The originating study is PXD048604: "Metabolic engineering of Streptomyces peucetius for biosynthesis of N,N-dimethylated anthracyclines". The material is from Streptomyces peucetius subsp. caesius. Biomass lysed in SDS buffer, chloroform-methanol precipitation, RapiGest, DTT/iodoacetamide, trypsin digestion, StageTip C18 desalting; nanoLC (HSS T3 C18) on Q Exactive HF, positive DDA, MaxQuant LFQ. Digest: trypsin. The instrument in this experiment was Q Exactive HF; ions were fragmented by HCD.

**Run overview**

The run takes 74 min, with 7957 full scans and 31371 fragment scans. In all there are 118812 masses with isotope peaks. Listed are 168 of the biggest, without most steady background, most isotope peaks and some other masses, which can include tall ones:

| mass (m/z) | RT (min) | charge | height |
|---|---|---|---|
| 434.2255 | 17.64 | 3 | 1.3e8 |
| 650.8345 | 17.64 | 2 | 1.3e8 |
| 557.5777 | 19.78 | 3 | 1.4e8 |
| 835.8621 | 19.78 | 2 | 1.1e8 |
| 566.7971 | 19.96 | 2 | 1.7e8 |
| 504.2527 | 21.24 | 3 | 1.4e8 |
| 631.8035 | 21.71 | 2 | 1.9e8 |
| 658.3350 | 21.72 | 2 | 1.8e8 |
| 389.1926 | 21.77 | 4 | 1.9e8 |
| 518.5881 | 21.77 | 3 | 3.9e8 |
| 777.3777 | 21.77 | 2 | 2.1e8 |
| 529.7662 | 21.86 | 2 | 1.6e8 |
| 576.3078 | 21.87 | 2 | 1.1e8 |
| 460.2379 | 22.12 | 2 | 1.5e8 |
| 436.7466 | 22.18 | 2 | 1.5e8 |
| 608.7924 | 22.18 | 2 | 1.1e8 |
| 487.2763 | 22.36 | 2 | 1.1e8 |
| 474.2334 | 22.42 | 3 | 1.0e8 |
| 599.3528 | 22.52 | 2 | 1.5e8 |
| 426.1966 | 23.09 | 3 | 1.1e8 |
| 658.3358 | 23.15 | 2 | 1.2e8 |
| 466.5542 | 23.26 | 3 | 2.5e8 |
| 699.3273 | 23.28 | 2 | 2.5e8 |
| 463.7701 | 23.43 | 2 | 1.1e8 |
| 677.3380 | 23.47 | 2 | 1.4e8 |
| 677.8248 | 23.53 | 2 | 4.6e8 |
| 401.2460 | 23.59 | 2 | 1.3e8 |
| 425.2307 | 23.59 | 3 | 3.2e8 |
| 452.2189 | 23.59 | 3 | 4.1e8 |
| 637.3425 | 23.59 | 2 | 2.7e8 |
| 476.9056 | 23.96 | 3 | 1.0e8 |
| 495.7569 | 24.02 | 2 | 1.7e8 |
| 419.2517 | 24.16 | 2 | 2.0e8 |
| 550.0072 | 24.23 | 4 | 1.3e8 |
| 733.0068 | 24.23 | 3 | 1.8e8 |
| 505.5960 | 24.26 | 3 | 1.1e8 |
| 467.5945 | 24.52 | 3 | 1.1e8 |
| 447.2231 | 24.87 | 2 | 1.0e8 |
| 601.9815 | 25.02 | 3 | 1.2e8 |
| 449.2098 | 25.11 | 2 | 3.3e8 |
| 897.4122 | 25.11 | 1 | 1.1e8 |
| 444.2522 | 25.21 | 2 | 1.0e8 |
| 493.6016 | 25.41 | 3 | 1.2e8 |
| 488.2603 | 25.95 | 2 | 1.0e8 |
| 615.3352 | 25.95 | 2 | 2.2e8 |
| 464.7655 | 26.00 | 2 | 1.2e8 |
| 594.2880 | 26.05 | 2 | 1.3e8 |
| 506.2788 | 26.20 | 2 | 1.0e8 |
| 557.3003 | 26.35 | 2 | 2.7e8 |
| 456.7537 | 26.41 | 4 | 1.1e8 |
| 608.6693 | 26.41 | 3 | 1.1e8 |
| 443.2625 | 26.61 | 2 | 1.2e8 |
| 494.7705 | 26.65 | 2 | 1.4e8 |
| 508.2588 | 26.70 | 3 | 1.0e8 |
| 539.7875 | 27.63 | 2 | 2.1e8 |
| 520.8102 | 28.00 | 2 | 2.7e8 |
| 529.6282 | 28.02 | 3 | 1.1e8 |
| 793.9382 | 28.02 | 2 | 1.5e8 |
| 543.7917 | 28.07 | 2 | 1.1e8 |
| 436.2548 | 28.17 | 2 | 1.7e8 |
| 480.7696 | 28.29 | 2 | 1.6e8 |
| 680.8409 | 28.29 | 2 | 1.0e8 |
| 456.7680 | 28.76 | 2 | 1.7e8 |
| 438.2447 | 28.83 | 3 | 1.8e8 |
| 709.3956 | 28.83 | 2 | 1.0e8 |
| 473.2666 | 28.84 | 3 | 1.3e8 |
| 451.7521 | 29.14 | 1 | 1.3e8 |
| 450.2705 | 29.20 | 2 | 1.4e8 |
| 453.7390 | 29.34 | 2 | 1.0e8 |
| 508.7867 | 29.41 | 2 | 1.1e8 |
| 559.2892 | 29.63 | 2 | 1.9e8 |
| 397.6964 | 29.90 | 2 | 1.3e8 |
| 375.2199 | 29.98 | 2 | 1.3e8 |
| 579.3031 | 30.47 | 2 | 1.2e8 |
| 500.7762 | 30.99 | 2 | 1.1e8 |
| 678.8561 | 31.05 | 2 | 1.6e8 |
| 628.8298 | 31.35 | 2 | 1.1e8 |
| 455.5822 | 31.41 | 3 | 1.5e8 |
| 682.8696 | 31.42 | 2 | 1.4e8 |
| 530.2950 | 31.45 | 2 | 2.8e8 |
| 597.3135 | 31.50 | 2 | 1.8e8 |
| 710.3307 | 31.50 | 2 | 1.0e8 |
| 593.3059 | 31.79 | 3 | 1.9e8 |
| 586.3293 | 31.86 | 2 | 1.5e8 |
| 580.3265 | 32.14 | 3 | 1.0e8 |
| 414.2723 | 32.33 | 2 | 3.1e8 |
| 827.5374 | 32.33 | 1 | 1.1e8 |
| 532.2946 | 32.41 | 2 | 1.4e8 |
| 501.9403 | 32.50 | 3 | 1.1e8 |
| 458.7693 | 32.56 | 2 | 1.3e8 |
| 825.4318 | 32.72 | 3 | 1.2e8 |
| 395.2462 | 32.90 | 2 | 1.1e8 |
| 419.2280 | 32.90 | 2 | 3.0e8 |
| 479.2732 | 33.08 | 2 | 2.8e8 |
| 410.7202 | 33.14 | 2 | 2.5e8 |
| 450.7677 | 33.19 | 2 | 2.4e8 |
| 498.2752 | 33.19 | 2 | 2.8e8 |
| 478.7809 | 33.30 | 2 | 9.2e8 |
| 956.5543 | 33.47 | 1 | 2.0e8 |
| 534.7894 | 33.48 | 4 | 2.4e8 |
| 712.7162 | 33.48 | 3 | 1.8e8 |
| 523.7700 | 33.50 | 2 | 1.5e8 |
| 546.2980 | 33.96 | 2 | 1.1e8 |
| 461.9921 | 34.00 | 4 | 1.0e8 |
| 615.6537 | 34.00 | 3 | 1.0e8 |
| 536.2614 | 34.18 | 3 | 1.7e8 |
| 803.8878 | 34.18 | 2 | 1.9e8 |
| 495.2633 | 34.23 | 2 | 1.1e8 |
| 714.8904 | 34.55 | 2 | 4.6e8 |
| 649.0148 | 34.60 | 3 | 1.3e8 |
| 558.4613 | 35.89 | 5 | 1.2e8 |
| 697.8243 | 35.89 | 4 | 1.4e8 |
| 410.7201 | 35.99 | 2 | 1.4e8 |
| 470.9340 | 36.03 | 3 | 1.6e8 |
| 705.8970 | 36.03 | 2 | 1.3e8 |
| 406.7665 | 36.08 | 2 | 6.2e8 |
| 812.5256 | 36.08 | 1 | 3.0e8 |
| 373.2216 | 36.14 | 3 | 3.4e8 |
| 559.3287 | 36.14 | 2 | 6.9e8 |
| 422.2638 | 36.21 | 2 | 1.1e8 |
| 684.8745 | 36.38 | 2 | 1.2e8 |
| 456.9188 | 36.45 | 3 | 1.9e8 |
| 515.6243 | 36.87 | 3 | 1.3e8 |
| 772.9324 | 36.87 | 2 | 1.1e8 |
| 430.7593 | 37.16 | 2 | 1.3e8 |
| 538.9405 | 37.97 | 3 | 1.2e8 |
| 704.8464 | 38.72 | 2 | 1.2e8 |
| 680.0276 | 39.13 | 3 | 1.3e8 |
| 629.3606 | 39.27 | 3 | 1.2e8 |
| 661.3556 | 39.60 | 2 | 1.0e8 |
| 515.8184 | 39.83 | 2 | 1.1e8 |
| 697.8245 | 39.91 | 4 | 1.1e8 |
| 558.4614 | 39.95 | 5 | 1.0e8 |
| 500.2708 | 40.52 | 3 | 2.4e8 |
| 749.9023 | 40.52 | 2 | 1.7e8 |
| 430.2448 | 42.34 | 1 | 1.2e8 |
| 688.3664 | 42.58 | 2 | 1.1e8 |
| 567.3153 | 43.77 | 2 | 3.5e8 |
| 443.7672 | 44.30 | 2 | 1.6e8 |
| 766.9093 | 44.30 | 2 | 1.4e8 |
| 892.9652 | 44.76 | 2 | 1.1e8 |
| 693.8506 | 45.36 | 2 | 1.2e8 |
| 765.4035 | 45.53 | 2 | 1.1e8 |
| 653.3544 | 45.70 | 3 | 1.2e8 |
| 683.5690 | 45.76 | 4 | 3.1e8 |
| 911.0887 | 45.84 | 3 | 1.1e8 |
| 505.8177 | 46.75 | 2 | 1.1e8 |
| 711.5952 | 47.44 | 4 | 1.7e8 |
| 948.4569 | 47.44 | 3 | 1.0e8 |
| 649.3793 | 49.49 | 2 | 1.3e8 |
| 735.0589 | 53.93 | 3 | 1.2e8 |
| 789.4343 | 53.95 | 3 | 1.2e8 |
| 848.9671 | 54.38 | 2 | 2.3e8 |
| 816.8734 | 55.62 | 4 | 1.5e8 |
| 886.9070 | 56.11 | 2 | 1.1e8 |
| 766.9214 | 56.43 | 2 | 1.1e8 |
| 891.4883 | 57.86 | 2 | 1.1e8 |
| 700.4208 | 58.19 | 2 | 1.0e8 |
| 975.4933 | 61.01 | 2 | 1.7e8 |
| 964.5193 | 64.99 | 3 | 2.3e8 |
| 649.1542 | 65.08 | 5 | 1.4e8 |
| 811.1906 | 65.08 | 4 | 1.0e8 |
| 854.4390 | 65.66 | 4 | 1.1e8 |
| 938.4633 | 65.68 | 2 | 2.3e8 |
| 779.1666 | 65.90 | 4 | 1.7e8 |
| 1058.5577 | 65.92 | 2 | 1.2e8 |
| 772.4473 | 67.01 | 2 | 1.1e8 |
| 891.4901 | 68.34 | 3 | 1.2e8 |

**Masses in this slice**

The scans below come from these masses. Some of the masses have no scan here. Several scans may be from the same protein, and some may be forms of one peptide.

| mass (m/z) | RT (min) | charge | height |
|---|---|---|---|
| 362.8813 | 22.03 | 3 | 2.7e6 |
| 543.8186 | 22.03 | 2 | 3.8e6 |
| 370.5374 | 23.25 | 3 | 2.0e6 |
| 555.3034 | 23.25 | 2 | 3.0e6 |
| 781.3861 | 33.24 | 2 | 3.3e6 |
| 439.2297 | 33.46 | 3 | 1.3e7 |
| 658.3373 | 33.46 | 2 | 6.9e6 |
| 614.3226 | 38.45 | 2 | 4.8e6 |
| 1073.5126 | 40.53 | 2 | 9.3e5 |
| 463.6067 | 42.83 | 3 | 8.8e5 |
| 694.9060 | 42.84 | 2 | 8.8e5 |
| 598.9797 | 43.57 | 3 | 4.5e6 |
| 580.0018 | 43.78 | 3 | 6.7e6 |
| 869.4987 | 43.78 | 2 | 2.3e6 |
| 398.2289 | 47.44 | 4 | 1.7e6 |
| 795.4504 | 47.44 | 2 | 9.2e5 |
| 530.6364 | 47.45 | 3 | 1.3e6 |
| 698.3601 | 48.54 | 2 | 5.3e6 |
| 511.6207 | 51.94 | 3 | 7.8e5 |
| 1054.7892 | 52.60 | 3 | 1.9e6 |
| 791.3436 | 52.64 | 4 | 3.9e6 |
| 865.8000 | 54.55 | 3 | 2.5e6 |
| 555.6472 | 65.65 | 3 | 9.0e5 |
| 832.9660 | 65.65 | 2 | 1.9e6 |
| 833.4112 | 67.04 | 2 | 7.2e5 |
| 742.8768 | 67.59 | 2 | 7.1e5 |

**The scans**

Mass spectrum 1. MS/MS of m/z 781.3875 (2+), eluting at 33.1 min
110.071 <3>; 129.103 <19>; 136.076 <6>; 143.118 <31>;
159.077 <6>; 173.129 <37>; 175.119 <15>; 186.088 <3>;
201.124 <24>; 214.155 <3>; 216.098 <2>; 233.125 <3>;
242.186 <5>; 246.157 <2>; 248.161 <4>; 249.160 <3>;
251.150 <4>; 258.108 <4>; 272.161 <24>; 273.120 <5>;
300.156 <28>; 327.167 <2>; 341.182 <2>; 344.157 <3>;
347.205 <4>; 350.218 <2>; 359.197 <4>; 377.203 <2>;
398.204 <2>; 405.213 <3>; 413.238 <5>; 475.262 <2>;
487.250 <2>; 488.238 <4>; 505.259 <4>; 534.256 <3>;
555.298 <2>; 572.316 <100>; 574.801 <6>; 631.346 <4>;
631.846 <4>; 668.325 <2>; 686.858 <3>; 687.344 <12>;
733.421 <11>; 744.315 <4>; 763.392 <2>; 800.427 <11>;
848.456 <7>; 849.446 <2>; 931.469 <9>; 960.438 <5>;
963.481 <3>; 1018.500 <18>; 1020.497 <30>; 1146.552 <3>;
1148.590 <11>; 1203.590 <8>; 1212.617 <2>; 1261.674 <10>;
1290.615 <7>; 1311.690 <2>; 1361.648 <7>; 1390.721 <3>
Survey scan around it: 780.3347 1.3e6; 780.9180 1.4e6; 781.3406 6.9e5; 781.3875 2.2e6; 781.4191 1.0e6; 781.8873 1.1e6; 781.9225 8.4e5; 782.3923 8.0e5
Matched peaks:
175.119,y1
246.157,y2
347.205,y3
475.262,y5
572.316,y6
687.344,y7
800.427,y8
931.469,y9
1018.500,y10
1146.552,y11
1203.590,y12
1290.615,y13
1361.648,y14
201.124,b2
272.161,b3
359.197,b4
341.182,b4-H2O
398.204,b5-H2O
173.129,a2
159.077,internal AS
186.088,internal GQ
216.098,internal QS
273.120,internal SGQ
327.167,internal PGAT
344.157,internal ASGQ
Putative IDs:
1. TVASGQSMLDPGATAR: 0.99

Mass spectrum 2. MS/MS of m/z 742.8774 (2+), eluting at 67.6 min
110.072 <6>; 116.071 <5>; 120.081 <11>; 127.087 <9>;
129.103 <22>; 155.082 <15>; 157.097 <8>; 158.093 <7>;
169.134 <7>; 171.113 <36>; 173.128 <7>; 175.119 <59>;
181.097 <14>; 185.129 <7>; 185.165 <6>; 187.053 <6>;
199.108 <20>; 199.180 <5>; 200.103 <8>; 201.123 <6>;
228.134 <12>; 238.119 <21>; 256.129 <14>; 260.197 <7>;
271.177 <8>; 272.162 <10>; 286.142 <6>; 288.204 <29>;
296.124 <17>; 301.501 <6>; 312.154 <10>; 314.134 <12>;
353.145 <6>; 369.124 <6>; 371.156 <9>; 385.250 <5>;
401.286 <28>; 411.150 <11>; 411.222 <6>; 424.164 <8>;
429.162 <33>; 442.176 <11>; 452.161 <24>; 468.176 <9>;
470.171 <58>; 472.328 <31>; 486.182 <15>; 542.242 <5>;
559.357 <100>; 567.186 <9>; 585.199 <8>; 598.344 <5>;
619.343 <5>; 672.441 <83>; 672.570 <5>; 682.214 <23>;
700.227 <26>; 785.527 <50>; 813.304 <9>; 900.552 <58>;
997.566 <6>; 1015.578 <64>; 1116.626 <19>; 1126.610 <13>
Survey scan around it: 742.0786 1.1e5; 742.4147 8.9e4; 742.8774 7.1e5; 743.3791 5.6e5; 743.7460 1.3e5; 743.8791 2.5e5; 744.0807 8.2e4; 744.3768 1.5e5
Matched peaks:
175.119,y1
288.204,y2
401.286,y3
472.328,y4
559.357,y5
672.441,y6
785.527,y7
900.552,y8
1015.578,y9
1116.626,y10
369.124,b4
470.171,b5
585.199,b6
700.227,b7
813.304,b8
158.093,y1-NH3
271.177,y2-NH3
997.566,y9-H2O
598.344,y11-H2O^2
452.161,b5-H2O
567.186,b6-H2O
682.214,b7-H2O
187.053,a2
442.176,a5
127.087,internal GP-CO
155.082,internal GP
171.113,internal PT-CO
173.128,internal LS-CO
181.097,internal PT-H2O
185.129,internal AL
199.108,internal PT
201.123,internal LS
238.119,internal GPT-H2O
256.129,internal GPT
272.162,internal LSA
296.124,internal PTD-H2O
314.134,internal PTD
371.156,internal GPTD
429.162,internal PTDD
542.242,internal PTDDL
Putative IDs:
1. C(pyrocam)AGPTDDLLSALIR: 0.70

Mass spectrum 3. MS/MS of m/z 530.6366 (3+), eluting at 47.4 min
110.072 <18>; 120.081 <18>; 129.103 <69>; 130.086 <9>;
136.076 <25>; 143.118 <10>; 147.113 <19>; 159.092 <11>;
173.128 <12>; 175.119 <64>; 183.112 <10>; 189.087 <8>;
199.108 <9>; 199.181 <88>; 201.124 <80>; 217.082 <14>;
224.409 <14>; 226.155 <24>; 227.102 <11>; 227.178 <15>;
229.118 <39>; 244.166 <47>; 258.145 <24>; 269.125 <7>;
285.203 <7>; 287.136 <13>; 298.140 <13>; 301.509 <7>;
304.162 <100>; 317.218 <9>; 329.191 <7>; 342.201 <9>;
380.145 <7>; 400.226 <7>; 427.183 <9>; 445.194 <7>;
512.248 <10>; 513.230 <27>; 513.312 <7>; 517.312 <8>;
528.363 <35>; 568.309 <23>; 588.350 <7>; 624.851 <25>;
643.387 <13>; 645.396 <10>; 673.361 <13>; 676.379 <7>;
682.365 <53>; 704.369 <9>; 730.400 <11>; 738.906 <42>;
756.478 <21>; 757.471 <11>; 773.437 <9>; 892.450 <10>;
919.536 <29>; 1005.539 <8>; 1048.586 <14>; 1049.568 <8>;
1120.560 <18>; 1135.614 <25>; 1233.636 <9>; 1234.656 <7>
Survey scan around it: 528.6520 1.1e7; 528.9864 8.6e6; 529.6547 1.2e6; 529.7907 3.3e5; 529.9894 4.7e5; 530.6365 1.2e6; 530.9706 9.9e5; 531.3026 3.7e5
Matched peaks:
147.113,y1
244.166,y2
528.363,y4
643.387,y5
756.478,y6
919.536,y7
1048.586,y8
1135.614,y9
568.309,y9^2
624.851,y10^2
682.365,y11^2
738.906,y12^2
227.178,b2
342.201,b3
129.103,y1-H2O
130.086,y1-NH3
226.155,y2-H2O
673.361,y11-H2O^2
730.400,y12-NH3^2
199.181,a2
380.145,internal SEY
445.194,internal DLSE
513.312,internal LDRK
136.076,imm Y
Putative IDs:
1. ILDLSEYLDRKPK: 0.99

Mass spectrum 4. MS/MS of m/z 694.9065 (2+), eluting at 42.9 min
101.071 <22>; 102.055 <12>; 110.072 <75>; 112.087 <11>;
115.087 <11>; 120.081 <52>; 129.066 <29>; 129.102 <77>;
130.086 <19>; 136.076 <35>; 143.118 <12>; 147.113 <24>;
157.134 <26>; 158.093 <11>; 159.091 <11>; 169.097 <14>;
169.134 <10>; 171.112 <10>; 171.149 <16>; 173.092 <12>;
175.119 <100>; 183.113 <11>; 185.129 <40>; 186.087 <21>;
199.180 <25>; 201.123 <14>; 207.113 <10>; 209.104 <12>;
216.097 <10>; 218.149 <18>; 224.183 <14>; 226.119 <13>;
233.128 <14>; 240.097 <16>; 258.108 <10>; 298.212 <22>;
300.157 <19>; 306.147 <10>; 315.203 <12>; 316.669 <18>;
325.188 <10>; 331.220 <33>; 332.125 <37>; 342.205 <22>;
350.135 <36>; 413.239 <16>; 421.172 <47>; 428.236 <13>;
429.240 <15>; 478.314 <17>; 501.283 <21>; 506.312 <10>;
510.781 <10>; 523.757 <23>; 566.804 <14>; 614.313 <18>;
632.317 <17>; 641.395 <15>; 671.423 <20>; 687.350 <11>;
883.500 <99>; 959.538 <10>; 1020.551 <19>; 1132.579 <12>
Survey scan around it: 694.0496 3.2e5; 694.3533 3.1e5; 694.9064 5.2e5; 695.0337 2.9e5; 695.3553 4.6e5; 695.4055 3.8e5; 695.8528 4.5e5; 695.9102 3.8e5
Matched peaks:
175.119,y1
671.423,y6
883.500,y8
1020.551,y9
510.781,y9^2
185.129,b2
298.212,b3
506.312,b5
959.538,b9
158.093,y1-NH3
157.134,a2
478.314,a5
101.071,imm Q
110.072,imm H
112.087,imm R-NH3
Putative IDs:
1. ALLAHPDQLAALR: 0.99

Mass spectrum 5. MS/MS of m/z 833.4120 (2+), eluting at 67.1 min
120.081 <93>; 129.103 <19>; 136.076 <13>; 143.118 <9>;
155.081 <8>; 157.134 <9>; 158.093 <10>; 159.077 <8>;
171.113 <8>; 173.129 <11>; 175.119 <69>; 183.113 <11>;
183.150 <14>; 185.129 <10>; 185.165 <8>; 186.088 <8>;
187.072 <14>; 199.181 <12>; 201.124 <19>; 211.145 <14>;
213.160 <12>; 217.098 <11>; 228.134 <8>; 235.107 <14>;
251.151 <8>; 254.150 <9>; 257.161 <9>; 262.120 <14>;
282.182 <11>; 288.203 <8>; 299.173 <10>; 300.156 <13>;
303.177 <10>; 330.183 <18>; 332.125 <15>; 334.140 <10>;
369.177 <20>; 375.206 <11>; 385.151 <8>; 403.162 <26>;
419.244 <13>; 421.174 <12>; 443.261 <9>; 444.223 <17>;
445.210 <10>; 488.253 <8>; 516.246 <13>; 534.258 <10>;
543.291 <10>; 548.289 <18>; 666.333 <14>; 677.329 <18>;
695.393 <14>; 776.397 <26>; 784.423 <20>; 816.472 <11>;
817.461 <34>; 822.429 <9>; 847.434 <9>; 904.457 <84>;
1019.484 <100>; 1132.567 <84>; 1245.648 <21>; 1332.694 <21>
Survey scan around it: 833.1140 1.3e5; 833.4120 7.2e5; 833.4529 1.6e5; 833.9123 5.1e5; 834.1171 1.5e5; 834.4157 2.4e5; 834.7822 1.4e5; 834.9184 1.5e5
Matched peaks:
175.119,y1
288.203,y2
419.244,y3
548.289,y4
677.329,y5
776.397,y6
847.434,y7
904.457,y8
1019.484,y9
1132.567,y10
1245.648,y11
1332.694,y12
187.072,b2
334.140,b3
421.174,b4
534.258,b5
158.093,y1-NH3
444.223,y8-NH3^2
403.162,b4-H2O
516.246,b5-H2O
159.077,a2
143.118,internal AV-CO
171.113,internal AV
173.129,internal SL-CO
183.113,internal SL-H2O
201.124,internal SL
217.098,internal FS-H2O
228.134,internal GAV
235.107,internal FS
300.156,internal AVE
120.081,imm F
Putative IDs:
1. ADFSLLDGAVEEMLR: 0.99

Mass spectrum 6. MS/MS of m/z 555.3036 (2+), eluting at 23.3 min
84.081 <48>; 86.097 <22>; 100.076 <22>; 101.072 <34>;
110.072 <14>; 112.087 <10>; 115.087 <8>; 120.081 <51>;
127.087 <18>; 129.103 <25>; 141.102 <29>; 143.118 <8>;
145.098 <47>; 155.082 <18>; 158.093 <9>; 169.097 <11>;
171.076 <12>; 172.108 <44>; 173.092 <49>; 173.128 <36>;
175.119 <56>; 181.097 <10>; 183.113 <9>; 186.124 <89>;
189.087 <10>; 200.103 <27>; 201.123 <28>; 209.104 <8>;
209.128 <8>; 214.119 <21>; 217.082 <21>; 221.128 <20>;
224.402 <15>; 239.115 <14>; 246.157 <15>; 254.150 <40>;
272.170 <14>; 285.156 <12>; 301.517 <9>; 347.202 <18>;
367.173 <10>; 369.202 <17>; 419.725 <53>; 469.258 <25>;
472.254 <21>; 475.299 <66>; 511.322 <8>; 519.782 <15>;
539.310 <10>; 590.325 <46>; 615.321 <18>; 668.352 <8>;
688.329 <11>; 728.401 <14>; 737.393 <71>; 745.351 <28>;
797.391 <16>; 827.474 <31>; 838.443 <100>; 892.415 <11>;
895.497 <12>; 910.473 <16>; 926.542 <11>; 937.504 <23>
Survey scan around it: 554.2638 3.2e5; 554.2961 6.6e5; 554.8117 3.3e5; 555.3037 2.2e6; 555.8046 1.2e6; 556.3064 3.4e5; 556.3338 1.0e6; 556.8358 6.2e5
Matched peaks:
175.119,y1
347.202,y3
475.299,y4
590.325,y5
737.393,y6
369.202,y6^2
838.443,y7
419.725,y7^2
937.504,y8
469.258,y8^2
519.782,y9^2
173.092,b2
158.093,y1-NH3
155.082,b2-H2O
254.150,b3-H2O
145.098,a2
173.128,internal TV-CO
183.113,internal TV-H2O
201.123,internal TV
84.081,imm K-NH3
112.087,imm R-NH3
120.081,imm F
Putative IDs:
1. ATVTFDKATR: 0.99

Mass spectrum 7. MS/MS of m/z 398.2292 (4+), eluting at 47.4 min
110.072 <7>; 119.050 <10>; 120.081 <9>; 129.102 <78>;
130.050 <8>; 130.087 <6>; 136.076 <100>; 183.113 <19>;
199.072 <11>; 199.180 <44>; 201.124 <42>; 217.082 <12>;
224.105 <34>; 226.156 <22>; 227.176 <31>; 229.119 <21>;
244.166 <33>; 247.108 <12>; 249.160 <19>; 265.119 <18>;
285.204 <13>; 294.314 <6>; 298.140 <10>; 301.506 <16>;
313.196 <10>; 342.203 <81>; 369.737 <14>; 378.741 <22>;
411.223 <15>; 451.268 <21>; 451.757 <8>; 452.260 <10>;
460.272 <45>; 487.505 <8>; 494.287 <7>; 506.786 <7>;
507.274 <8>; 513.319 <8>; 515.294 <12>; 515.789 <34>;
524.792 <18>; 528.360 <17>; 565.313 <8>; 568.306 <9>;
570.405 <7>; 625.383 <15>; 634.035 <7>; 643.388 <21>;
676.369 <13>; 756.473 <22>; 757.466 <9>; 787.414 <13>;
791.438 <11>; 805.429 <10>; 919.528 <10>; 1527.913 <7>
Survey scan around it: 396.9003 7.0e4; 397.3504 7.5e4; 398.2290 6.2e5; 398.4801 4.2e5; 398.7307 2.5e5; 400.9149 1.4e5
Same neutral mass as scan 3, at another charge and at about the same time. Shared peaks include scan 3's b2, b3, y2, y4, y5, y6, y7 and y9^2.
Matched peaks:
244.166,y2
528.360,y4
643.388,y5
756.473,y6
378.741,y6^2
919.528,y7
460.272,y7^2
524.792,y8^2
568.306,y9^2
227.176,b2
342.203,b3
129.102,y1-H2O
130.087,y1-NH3
226.156,y2-H2O
625.383,y5-H2O
313.196,y5-H2O^2
369.737,y6-H2O^2
451.268,y7-H2O^2
451.757,y7-NH3^2
515.789,y8-H2O^2
199.180,a2
183.113,internal LS-H2O
199.072,internal SE-H2O
201.124,internal LS
217.082,internal SE
229.119,internal LD
285.204,internal RK
136.076,imm Y
Putative IDs:
1. ILDLSEYLDRKPK: 0.99

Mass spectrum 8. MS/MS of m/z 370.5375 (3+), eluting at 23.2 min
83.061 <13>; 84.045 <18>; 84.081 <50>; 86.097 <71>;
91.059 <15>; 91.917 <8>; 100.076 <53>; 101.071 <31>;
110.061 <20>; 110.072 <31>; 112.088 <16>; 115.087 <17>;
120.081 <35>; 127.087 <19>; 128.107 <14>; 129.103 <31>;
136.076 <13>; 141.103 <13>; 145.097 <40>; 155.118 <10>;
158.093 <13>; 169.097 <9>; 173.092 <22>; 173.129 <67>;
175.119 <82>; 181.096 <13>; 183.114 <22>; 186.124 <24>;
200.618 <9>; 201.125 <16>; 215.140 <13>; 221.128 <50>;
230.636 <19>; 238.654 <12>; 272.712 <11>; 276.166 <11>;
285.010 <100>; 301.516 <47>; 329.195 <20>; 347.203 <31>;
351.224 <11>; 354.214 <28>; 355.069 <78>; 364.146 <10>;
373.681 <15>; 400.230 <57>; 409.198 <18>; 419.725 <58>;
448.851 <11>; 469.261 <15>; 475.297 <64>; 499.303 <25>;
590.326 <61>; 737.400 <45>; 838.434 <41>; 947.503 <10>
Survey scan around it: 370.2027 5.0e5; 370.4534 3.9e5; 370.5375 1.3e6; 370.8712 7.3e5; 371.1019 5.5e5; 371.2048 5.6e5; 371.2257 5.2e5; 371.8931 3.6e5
Same neutral mass as scan 6, in a different charge state and at about the same time. Shared peaks include that scan's y1, y3, y4, y5, y6, y7, y7^2 and y8^2.
Matched peaks:
175.119,y1
276.166,y2
347.203,y3
475.297,y4
590.326,y5
737.400,y6
838.434,y7
419.725,y7^2
469.261,y8^2
173.092,b2
158.093,y1-NH3
329.195,y3-H2O
145.097,a2
84.081,imm K-NH3
112.088,imm R-NH3
120.081,imm F
Putative IDs:
1. ATVTFDKATR: 0.99

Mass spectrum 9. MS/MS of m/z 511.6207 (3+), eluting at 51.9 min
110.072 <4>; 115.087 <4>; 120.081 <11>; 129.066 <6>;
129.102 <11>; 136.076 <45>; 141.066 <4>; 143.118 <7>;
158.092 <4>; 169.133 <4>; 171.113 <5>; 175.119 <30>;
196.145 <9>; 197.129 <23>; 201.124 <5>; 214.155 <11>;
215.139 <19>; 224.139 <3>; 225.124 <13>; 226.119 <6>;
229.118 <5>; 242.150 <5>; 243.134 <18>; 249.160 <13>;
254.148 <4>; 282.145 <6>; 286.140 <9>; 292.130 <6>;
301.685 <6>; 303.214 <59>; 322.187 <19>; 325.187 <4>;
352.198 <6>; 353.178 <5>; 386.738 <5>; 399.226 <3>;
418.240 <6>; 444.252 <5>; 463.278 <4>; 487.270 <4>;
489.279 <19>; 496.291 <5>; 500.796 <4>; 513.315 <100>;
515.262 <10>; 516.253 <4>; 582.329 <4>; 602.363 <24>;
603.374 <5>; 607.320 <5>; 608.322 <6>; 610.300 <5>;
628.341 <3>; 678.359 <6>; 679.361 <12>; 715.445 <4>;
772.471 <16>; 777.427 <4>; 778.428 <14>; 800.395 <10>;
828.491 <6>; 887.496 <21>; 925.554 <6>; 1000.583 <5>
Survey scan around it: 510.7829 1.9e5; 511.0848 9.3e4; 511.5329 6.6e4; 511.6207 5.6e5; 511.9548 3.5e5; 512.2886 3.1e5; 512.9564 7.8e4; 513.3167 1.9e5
Matched peaks:
175.119,y1
303.214,y2
418.240,y3
489.279,y4
602.363,y5
301.685,y5^2
715.445,y6
772.471,y7
386.738,y7^2
887.496,y8
444.252,y8^2
1000.583,y9
500.796,y9^2
582.329,y10^2
242.150,b2
158.092,y1-NH3
224.139,b2-H2O
225.124,b2-NH3
282.145,b3-NH3
352.198,b4-H2O
515.262,b5-H2O
628.341,b6-H2O
800.395,b8-H2O
214.155,a2
129.066,internal GA
143.118,internal LG-CO
171.113,internal LG
201.124,internal LD-CO
229.118,internal LD
286.140,internal LDG
292.130,internal GAY
399.226,internal LDGL
136.076,imm Y
Putative IDs:
1. QLGAYLDGLIADKR: 0.99

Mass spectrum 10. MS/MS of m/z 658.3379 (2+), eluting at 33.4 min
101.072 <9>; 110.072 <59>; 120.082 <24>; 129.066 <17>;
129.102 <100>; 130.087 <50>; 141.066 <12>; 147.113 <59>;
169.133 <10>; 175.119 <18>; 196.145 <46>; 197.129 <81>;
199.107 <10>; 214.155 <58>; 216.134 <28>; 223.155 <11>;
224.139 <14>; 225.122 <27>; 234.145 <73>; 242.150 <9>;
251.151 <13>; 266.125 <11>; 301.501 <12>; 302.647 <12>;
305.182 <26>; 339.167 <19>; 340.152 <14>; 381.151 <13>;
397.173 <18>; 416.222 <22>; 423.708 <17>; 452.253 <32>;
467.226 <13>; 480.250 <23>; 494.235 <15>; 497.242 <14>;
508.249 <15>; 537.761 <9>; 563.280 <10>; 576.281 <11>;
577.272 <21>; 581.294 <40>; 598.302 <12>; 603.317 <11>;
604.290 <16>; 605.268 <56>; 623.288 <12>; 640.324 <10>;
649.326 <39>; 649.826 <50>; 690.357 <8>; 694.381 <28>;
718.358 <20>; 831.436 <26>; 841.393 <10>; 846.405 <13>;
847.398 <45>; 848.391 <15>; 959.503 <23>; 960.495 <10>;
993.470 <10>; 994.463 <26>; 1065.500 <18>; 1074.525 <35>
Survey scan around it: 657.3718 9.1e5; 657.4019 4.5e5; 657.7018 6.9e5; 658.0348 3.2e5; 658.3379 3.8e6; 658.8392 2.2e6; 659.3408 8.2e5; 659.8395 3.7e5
Matched peaks:
147.113,y1
234.145,y2
305.182,y3
452.253,y4
581.294,y5
694.381,y6
831.436,y7
416.222,y7^2
959.503,y9
480.250,y9^2
1074.525,y10
537.761,y10^2
242.150,b2
129.102,y1-H2O
130.087,y1-NH3
216.134,y2-H2O
563.280,y5-H2O
224.139,b2-H2O
225.122,b2-NH3
339.167,b3-H2O
340.152,b3-NH3
397.173,b4-NH3
467.226,b5-H2O
604.290,b6-H2O
605.268,b6-NH3
302.647,b6-H2O^2
718.358,b7-NH3
846.405,b8-H2O
847.398,b8-NH3
423.708,b8-H2O^2
993.470,b9-H2O
994.463,b9-NH3
497.242,b9-H2O^2
1065.500,b10-NH3
576.281,b11-H2O^2
101.072,a1
214.155,a2
649.326,prec-H2O^2
649.826,prec-NH3^2
129.066,internal GA
223.155,internal HI-CO
251.151,internal HI
266.125,internal GAH
381.151,internal DGAH
110.072,imm H
120.082,imm F
Putative IDs:
1. QLDGAHIEFASK: 0.99

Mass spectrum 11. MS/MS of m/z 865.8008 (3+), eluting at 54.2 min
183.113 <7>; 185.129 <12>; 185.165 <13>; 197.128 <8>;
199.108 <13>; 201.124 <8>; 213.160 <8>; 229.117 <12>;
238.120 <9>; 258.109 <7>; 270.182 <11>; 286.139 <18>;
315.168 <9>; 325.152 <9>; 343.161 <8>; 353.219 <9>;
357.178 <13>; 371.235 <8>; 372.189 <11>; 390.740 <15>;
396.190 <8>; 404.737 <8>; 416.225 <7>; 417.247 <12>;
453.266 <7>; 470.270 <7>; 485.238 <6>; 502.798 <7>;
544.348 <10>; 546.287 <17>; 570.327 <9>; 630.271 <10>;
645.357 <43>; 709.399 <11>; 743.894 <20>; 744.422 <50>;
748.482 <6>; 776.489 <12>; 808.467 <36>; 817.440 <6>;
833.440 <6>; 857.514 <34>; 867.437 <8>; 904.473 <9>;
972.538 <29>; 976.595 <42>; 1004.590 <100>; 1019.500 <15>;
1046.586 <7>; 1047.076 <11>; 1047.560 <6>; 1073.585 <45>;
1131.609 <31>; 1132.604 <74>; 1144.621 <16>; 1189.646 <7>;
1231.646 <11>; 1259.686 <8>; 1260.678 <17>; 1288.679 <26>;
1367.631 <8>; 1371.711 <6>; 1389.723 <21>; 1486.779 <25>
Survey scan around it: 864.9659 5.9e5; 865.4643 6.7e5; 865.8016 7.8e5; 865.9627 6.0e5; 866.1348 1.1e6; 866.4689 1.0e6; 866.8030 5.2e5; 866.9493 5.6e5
Matched peaks: none made
Putative IDs: no reliable match

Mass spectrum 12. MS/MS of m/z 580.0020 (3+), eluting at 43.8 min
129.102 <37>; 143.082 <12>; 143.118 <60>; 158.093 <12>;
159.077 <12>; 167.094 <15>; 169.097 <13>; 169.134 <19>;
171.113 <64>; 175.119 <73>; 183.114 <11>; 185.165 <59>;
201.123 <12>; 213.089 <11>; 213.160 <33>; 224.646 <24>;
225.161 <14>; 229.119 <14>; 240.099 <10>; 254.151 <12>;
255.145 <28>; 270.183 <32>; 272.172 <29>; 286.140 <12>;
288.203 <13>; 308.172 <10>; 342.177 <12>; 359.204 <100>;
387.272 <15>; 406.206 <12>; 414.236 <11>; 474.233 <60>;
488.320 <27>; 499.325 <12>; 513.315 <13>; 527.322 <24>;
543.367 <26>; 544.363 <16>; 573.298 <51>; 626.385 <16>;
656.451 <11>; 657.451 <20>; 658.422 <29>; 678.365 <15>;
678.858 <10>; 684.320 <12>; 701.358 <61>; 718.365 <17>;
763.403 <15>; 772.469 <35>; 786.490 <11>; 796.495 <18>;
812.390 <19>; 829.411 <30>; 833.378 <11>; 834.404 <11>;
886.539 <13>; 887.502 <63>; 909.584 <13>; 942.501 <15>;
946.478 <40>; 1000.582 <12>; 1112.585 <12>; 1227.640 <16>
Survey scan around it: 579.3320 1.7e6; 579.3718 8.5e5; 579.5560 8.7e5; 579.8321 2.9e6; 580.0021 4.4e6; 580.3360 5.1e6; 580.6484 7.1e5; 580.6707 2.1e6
Matched peaks:
175.119,y1
272.172,y2
359.204,y3
474.233,y4
573.298,y5
701.358,y6
829.411,y7
942.501,y8
1227.640,y11
678.365,y12^2
171.113,b2
270.183,b3
626.385,b6
796.495,b8
909.584,b9
158.093,y1-NH3
255.145,y2-NH3
342.177,y3-NH3
684.320,y6-NH3
812.390,y7-NH3
406.206,y7-H2O^2
143.118,a2
185.165,internal VL-CO
213.160,internal VL
286.140,internal DGL
414.236,internal LKDG
Putative IDs:
1. VAVLKDGLLQQVDSPR: 0.99

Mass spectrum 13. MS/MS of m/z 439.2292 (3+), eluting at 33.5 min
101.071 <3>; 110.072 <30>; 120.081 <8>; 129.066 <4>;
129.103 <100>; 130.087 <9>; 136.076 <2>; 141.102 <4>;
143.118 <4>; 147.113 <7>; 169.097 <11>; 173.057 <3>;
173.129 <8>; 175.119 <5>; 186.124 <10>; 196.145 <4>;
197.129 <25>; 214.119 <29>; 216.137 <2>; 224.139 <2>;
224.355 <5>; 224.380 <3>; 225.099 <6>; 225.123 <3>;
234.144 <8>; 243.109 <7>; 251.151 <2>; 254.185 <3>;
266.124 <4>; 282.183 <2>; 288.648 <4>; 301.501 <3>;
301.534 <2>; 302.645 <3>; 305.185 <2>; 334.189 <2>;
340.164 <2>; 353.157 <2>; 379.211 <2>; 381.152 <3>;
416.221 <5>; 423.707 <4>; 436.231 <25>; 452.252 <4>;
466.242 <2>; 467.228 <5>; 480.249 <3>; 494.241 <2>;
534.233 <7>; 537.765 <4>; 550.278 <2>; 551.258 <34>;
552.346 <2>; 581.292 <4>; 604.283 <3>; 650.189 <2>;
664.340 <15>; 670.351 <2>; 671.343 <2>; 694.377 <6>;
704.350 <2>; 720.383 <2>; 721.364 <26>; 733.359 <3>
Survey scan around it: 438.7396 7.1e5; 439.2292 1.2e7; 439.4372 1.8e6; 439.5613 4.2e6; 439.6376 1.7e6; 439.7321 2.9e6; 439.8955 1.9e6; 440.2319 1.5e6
Same neutral mass as scan 10, in a different charge state and at about the same time. The peaks in common include that scan's y2, y3, y4, y5, y6, y7^2, y9^2 and y10^2.
Matched peaks:
147.113,y1
234.144,y2
305.185,y3
452.252,y4
581.292,y5
694.377,y6
416.221,y7^2
480.249,y9^2
537.765,y10^2
129.103,y1-H2O
130.087,y1-NH3
216.137,y2-H2O
224.139,b2-H2O
225.123,b2-NH3
467.228,b5-H2O
604.283,b6-H2O
302.645,b6-H2O^2
423.707,b8-H2O^2
101.071,a1
266.124,internal GAH
379.211,internal GAHI
381.152,internal DGAH
110.072,imm H
120.081,imm F
Putative IDs:
1. QLDGAHIEFASK: 0.99

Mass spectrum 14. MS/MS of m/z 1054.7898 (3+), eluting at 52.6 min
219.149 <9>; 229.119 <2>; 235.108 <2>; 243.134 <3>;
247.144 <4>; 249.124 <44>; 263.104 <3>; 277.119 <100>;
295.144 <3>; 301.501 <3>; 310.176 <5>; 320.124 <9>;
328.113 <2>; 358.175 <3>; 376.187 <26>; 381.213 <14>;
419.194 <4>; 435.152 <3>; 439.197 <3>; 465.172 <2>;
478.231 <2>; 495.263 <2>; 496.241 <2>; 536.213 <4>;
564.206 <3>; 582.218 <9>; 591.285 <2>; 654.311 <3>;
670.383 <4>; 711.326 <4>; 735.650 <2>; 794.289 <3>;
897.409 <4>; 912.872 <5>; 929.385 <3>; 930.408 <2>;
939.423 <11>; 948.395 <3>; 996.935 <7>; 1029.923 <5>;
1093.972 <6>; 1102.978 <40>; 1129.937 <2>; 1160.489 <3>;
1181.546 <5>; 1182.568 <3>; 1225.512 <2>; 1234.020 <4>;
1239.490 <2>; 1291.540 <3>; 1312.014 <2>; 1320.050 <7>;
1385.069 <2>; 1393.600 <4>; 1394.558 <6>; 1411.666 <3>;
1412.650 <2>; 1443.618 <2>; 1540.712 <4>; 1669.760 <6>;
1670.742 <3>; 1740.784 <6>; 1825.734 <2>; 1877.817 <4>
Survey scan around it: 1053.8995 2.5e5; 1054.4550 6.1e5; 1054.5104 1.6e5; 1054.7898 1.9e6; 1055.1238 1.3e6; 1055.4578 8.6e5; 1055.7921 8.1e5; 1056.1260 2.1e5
Matched peaks:
310.176,y2
381.213,y3
496.241,y4
654.311,y6
711.326,y7
897.409,y8
591.285,y10^2
1411.666,y12
1540.712,y13
1669.760,y14
1740.784,y15
939.423,y16^2
996.935,y17^2
1102.978,y19^2
1160.489,y20^2
1234.020,y21^2
1291.540,y22^2
1320.050,y23^2
1393.600,y24^2
277.119,b2
376.187,b3
478.231,y4-H2O
930.408,y16-H2O^2
1093.972,y19-H2O^2
1225.512,y21-NH3^2
1385.069,y24-NH3^2
358.175,b3-H2O
249.124,a2
219.149,internal VF-CO
229.119,internal EV
235.108,internal AY
247.144,internal VF
263.104,internal DF
320.124,internal FGD
328.113,internal DPD
419.194,internal VFGD
435.152,internal GDFD
465.172,internal PDDH
536.213,internal PDDHA
Putative IDs:
1. FEVFGDFDPDDHAEETEQRWGGTDAYK at M+1: 0.99

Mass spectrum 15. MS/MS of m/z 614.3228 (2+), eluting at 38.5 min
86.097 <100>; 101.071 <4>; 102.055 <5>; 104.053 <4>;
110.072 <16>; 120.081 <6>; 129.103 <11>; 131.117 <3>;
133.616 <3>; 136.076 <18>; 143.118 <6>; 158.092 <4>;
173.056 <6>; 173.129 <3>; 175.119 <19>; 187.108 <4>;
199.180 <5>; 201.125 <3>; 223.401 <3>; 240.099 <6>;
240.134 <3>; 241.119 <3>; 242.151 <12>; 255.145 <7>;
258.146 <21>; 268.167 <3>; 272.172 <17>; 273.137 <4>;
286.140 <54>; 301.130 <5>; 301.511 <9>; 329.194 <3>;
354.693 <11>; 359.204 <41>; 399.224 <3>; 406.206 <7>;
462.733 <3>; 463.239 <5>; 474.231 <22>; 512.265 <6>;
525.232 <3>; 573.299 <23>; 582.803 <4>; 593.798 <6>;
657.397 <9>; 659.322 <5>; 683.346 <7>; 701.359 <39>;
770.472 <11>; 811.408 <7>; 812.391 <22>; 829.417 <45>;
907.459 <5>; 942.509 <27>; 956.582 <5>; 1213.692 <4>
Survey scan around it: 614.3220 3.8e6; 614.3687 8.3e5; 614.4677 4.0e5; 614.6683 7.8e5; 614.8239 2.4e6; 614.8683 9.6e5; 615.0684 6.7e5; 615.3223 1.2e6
Compared with scan 12, this peptide measures about 510.35 Da lighter. Recurring here: scan 12's y1, y2, y3, y4, y5, y6, y7 and y8. Moved by the same mass: scan 12's b8 to 286.140 (b3 here), b9 to 399.224 (b4 here).
Matched peaks:
175.119,y1
272.172,y2
359.204,y3
474.231,y4
573.299,y5
701.359,y6
829.417,y7
942.509,y8
173.056,b2
286.140,b3
399.224,b4
158.092,y1-NH3
255.145,y2-NH3
683.346,y6-H2O
811.408,y7-H2O
812.391,y7-NH3
406.206,y7-H2O^2
463.239,y8-NH3^2
258.146,a3
242.151,internal LQ
86.097,imm L/I
101.071,imm Q
Putative IDs:
1. DGLLQQVDSPR: 0.99

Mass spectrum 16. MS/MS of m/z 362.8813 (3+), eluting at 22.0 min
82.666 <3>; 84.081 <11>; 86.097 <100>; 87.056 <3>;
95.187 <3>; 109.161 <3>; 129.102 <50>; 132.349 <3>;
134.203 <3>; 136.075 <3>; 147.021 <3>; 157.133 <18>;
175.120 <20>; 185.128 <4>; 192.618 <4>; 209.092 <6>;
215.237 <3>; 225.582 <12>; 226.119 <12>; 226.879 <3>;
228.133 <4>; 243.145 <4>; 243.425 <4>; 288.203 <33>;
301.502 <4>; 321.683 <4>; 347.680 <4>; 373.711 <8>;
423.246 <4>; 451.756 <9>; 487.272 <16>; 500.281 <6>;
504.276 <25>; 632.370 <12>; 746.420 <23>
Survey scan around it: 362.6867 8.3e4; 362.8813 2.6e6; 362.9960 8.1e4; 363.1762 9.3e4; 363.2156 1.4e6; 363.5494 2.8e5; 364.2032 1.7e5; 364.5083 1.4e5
Matched peaks:
175.120,y1
288.203,y2
504.276,y4
632.370,y5
746.420,y6
373.711,y6^2
423.246,y7^2
451.756,y8^2
487.272,y9^2
185.128,b2
157.133,a2
228.133,internal AGV
243.145,internal NK
84.081,imm K-NH3
86.097,imm L/I
87.056,imm N
Putative IDs:
1. IAGVNKSEIR: 0.99

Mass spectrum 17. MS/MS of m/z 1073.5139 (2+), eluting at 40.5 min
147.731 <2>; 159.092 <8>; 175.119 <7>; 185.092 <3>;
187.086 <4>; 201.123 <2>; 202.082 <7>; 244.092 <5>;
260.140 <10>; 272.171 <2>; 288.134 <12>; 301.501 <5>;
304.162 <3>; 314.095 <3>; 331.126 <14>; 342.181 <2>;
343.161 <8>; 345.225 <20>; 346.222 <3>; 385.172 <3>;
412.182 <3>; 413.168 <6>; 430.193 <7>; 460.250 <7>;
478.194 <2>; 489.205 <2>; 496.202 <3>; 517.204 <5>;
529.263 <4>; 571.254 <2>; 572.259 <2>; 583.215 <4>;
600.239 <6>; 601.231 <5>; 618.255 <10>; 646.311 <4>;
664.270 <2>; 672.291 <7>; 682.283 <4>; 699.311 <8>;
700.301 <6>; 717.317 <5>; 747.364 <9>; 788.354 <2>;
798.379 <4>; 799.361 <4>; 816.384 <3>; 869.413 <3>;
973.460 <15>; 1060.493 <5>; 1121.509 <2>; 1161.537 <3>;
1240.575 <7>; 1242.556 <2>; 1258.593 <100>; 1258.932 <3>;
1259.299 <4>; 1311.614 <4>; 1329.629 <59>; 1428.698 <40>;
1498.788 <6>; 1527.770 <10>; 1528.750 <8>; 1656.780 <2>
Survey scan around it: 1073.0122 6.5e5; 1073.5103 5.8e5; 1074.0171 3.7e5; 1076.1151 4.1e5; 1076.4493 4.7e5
Matched peaks:
175.119,y1
345.225,y3
460.250,y4
646.311,y6
747.364,y7
973.460,y9
1060.493,y10
1161.537,y11
1258.593,y12
1329.629,y13
1428.698,y14
1527.770,y15
288.134,b2
489.205,b4
618.255,b5
717.317,b6
816.384,b7
572.259,y5-NH3
1240.575,y12-H2O
1311.614,y13-H2O
600.239,b5-H2O
601.231,b5-NH3
699.311,b6-H2O
700.301,b6-NH3
798.379,b7-H2O
799.361,b7-NH3
869.413,b8-H2O
260.140,a2
185.092,internal SP
202.082,internal SN
244.092,internal NE
331.126,internal SNE
343.161,internal NEV
385.172,internal PETG
430.193,internal SNEV
517.204,internal WSNE
159.092,imm W
Putative IDs:
1. TWSNEVVAPTSPETGEDAVR at M+1: 0.99

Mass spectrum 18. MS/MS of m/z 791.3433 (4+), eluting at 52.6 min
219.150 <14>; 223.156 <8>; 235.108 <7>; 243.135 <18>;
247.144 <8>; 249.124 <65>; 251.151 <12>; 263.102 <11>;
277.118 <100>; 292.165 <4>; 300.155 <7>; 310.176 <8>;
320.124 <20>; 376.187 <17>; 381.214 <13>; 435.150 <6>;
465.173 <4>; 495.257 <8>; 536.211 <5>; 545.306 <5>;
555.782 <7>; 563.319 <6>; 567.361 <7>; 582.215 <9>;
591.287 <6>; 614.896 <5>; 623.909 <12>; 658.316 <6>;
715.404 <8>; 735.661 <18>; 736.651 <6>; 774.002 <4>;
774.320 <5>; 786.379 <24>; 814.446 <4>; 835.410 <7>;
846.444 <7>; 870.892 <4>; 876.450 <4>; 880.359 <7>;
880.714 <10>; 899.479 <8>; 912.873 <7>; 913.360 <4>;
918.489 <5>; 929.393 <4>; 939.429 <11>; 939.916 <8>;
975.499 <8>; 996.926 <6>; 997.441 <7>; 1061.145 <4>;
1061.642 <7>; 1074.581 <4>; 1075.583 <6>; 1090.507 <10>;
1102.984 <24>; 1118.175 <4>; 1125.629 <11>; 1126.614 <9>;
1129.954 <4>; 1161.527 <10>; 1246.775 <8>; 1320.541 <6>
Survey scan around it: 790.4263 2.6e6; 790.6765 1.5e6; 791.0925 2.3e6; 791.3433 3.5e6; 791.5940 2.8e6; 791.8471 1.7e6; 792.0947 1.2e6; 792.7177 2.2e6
Matched peaks:
310.176,y2
381.214,y3
591.287,y10^2
870.892,y15^2
939.429,y16^2
996.926,y17^2
1102.984,y19^2
735.661,y19^3
774.002,y20^3
880.359,y23^3
929.393,y24^3
277.118,b2
376.187,b3
292.165,y2-H2O
249.124,a2
219.150,internal VF-CO
235.108,internal AY
247.144,internal VF
263.102,internal DF
320.124,internal FGD
435.150,internal GDFD
465.173,internal PDDH
536.211,internal PDDHA
Putative IDs:
1. FEVFGDFDPDDHAEETEQRWGGTDAYK at M+1: 0.90

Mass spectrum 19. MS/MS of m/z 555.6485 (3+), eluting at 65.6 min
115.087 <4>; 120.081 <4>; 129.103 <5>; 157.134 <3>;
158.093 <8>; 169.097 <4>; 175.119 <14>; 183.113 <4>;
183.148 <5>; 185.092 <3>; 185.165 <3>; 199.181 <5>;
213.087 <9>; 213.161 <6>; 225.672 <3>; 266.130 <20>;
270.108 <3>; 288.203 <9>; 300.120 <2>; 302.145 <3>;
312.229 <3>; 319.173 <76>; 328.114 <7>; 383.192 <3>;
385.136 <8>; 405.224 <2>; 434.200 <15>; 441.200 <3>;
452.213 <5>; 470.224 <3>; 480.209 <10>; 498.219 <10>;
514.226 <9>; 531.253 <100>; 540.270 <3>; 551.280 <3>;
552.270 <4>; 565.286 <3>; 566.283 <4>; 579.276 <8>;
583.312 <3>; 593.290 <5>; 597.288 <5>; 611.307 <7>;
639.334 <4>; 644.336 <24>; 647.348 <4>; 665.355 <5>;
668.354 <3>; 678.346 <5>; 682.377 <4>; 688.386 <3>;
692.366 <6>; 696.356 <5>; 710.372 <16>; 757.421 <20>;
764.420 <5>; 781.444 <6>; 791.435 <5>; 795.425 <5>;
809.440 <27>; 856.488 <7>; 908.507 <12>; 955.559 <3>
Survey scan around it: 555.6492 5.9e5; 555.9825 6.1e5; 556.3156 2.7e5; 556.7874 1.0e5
Matched peaks:
175.119,y1
319.173,y3
434.200,y4
531.253,y5
266.130,y5^2
644.336,y6
757.421,y7
856.488,y8
955.559,y9
383.192,b4
498.219,b5
611.307,b6
710.372,b7
809.440,b8
908.507,b9
158.093,y1-NH3
302.145,y3-NH3
514.226,y5-NH3
480.209,b5-H2O
593.290,b6-H2O
692.366,b7-H2O
791.435,b8-H2O
470.224,a5
583.312,a6
682.377,a7
781.444,a8
185.092,internal PD-CO
185.165,internal IV-CO
213.087,internal PD
213.161,internal IV
270.108,internal GPD
300.120,internal PDS
312.229,internal IVV
328.114,internal PDD
385.136,internal GPDD
441.200,internal PDDI
540.270,internal PDDIV
639.334,internal PDDIVV
Putative IDs:
1. LGPDDIVVVLLPDSGR: 0.99

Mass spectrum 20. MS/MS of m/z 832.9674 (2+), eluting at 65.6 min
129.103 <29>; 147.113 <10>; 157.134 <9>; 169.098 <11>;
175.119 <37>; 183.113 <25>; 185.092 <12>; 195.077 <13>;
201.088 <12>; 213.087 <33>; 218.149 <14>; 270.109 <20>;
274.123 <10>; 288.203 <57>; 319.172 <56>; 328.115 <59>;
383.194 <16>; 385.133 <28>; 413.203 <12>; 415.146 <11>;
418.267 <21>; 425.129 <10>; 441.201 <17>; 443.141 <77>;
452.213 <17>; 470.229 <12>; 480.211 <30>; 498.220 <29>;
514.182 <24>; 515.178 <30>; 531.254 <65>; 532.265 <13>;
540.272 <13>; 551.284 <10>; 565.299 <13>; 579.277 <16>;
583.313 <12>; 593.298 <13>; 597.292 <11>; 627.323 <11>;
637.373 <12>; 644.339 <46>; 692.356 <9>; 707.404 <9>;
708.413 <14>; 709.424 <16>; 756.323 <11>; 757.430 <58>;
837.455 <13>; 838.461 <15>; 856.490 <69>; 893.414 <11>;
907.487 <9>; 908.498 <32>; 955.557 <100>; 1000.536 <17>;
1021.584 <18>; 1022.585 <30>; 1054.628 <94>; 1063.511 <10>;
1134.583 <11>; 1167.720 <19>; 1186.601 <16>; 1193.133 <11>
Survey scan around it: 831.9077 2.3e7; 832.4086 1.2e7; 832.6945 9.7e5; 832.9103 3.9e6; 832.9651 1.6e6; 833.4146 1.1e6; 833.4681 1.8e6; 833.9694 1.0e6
Same neutral mass as scan 19, in a different charge state and at about the same time. Shared peaks include scan 19's b5, y1, y3, y5, y6, y7, y8 and y9.
Matched peaks:
175.119,y1
319.172,y3
531.254,y5
644.339,y6
757.430,y7
856.490,y8
955.557,y9
1054.628,y10
1167.720,y11
383.194,b4
498.220,b5
1021.584,b10
480.211,b5-H2O
593.298,b6-H2O
692.356,b7-H2O
470.229,a5
185.092,internal PD-CO
213.087,internal PD
270.109,internal GPD
328.115,internal PDD
413.203,internal LPDS
441.201,internal PDDI
Putative IDs:
1. LGPDDIVVVLLPDSGR: 0.99

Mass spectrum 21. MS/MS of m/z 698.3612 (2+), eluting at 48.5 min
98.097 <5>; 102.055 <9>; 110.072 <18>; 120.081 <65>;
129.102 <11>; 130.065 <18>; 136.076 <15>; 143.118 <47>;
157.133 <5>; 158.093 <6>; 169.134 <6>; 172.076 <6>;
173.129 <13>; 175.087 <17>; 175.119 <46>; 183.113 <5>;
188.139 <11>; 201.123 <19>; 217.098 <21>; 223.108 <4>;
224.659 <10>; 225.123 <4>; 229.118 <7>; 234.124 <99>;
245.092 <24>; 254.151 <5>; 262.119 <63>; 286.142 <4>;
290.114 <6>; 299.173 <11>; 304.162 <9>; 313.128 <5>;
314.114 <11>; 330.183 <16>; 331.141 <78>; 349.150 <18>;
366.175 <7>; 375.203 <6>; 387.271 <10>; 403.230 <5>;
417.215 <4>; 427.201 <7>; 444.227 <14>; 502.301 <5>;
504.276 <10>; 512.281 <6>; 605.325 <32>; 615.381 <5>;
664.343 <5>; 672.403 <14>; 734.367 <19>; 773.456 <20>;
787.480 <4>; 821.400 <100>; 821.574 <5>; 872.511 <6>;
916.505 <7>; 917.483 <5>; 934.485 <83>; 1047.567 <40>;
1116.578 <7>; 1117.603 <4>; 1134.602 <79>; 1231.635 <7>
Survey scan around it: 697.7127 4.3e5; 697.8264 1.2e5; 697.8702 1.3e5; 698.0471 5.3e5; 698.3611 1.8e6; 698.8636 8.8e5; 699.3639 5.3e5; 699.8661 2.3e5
Matched peaks:
175.119,y1
304.162,y2
403.230,y3
504.276,y4
605.325,y5
734.367,y6
821.400,y7
934.485,y8
1047.567,y9
1134.602,y10
262.119,b2
349.150,b3
158.093,y1-NH3
245.092,b2-NH3
331.141,b3-H2O
444.227,b4-H2O
234.124,a2
173.129,internal SL-CO
183.113,internal SL-H2O
201.123,internal SL
229.118,internal VE
102.055,imm E
120.081,imm F
Putative IDs:
1. NFSLLSETTVER: 0.99

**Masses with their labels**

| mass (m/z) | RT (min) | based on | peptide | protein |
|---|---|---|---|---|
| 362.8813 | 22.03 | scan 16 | IAGVNKSEIR | ugpC |
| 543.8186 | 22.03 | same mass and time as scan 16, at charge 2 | IAGVNKSEIR | ugpC |
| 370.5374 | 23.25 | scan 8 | ATVTFDKATR | ugpC |
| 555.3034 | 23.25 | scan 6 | ATVTFDKATR | ugpC |
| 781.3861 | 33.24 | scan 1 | TVASGQSMLDPGATAR | - |
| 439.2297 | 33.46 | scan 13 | QLDGAHIEFASK | - |
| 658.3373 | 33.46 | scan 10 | QLDGAHIEFASK | - |
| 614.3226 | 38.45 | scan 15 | DGLLQQVDSPR | ugpC |
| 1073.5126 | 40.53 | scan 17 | TWSNEVVAPTSPETGEDAVR at M+1 | Putative cytochrome P450 (Q70AR3) |
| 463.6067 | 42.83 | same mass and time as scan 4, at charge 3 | ALLAHPDQLAALR | Putative cytochrome P450 (Q70AR3) |
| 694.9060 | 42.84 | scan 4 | ALLAHPDQLAALR | Putative cytochrome P450 (Q70AR3) |
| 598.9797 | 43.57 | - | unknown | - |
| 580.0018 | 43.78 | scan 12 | VAVLKDGLLQQVDSPR | ugpC |
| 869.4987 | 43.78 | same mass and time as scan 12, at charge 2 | VAVLKDGLLQQVDSPR | ugpC |
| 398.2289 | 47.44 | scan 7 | ILDLSEYLDRKPK | ugpC |
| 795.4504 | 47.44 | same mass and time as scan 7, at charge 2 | ILDLSEYLDRKPK | ugpC |
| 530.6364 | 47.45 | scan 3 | ILDLSEYLDRKPK | ugpC |
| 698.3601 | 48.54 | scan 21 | NFSLLSETTVER | - |
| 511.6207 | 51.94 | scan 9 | QLGAYLDGLIADKR | Putative cytochrome P450 (Q70AR3) |
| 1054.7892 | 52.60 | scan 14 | FEVFGDFDPDDHAEETEQRWGGTDAYK at M+1 | - |
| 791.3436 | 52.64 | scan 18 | FEVFGDFDPDDHAEETEQRWGGTDAYK at M+1 | - |
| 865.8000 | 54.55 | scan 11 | unknown | - |
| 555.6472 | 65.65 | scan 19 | LGPDDIVVVLLPDSGR | - |
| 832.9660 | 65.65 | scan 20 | LGPDDIVVVLLPDSGR | - |
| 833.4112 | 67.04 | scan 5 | ADFSLLDGAVEEMLR | Putative cytochrome P450 (Q70AR3) |
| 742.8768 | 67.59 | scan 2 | C(pyrocam)AGPTDDLLSALIR (uncertain) | Putative cytochrome P450 (Q70AR3), if the peptide is right |

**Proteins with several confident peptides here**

- Scans 3, 6, 7, 8, 12, 15 and 16: 5 peptides of Sn-glycerol-3-phosphate ABC transporter ATP-binding protein UgpC (ugpC, A0ABY6I7G6). These scans cover residues 2-11, 104-113, 122-134 and 206-221 of its 374 residues.
- Scans 4, 5, 9 and 17: 4 peptides of Putative cytochrome P450 (cyp0854, Q70AR3). These scans cover residues 159-192 and 245-272 of its 392 residues. Scan 2 may belong here too.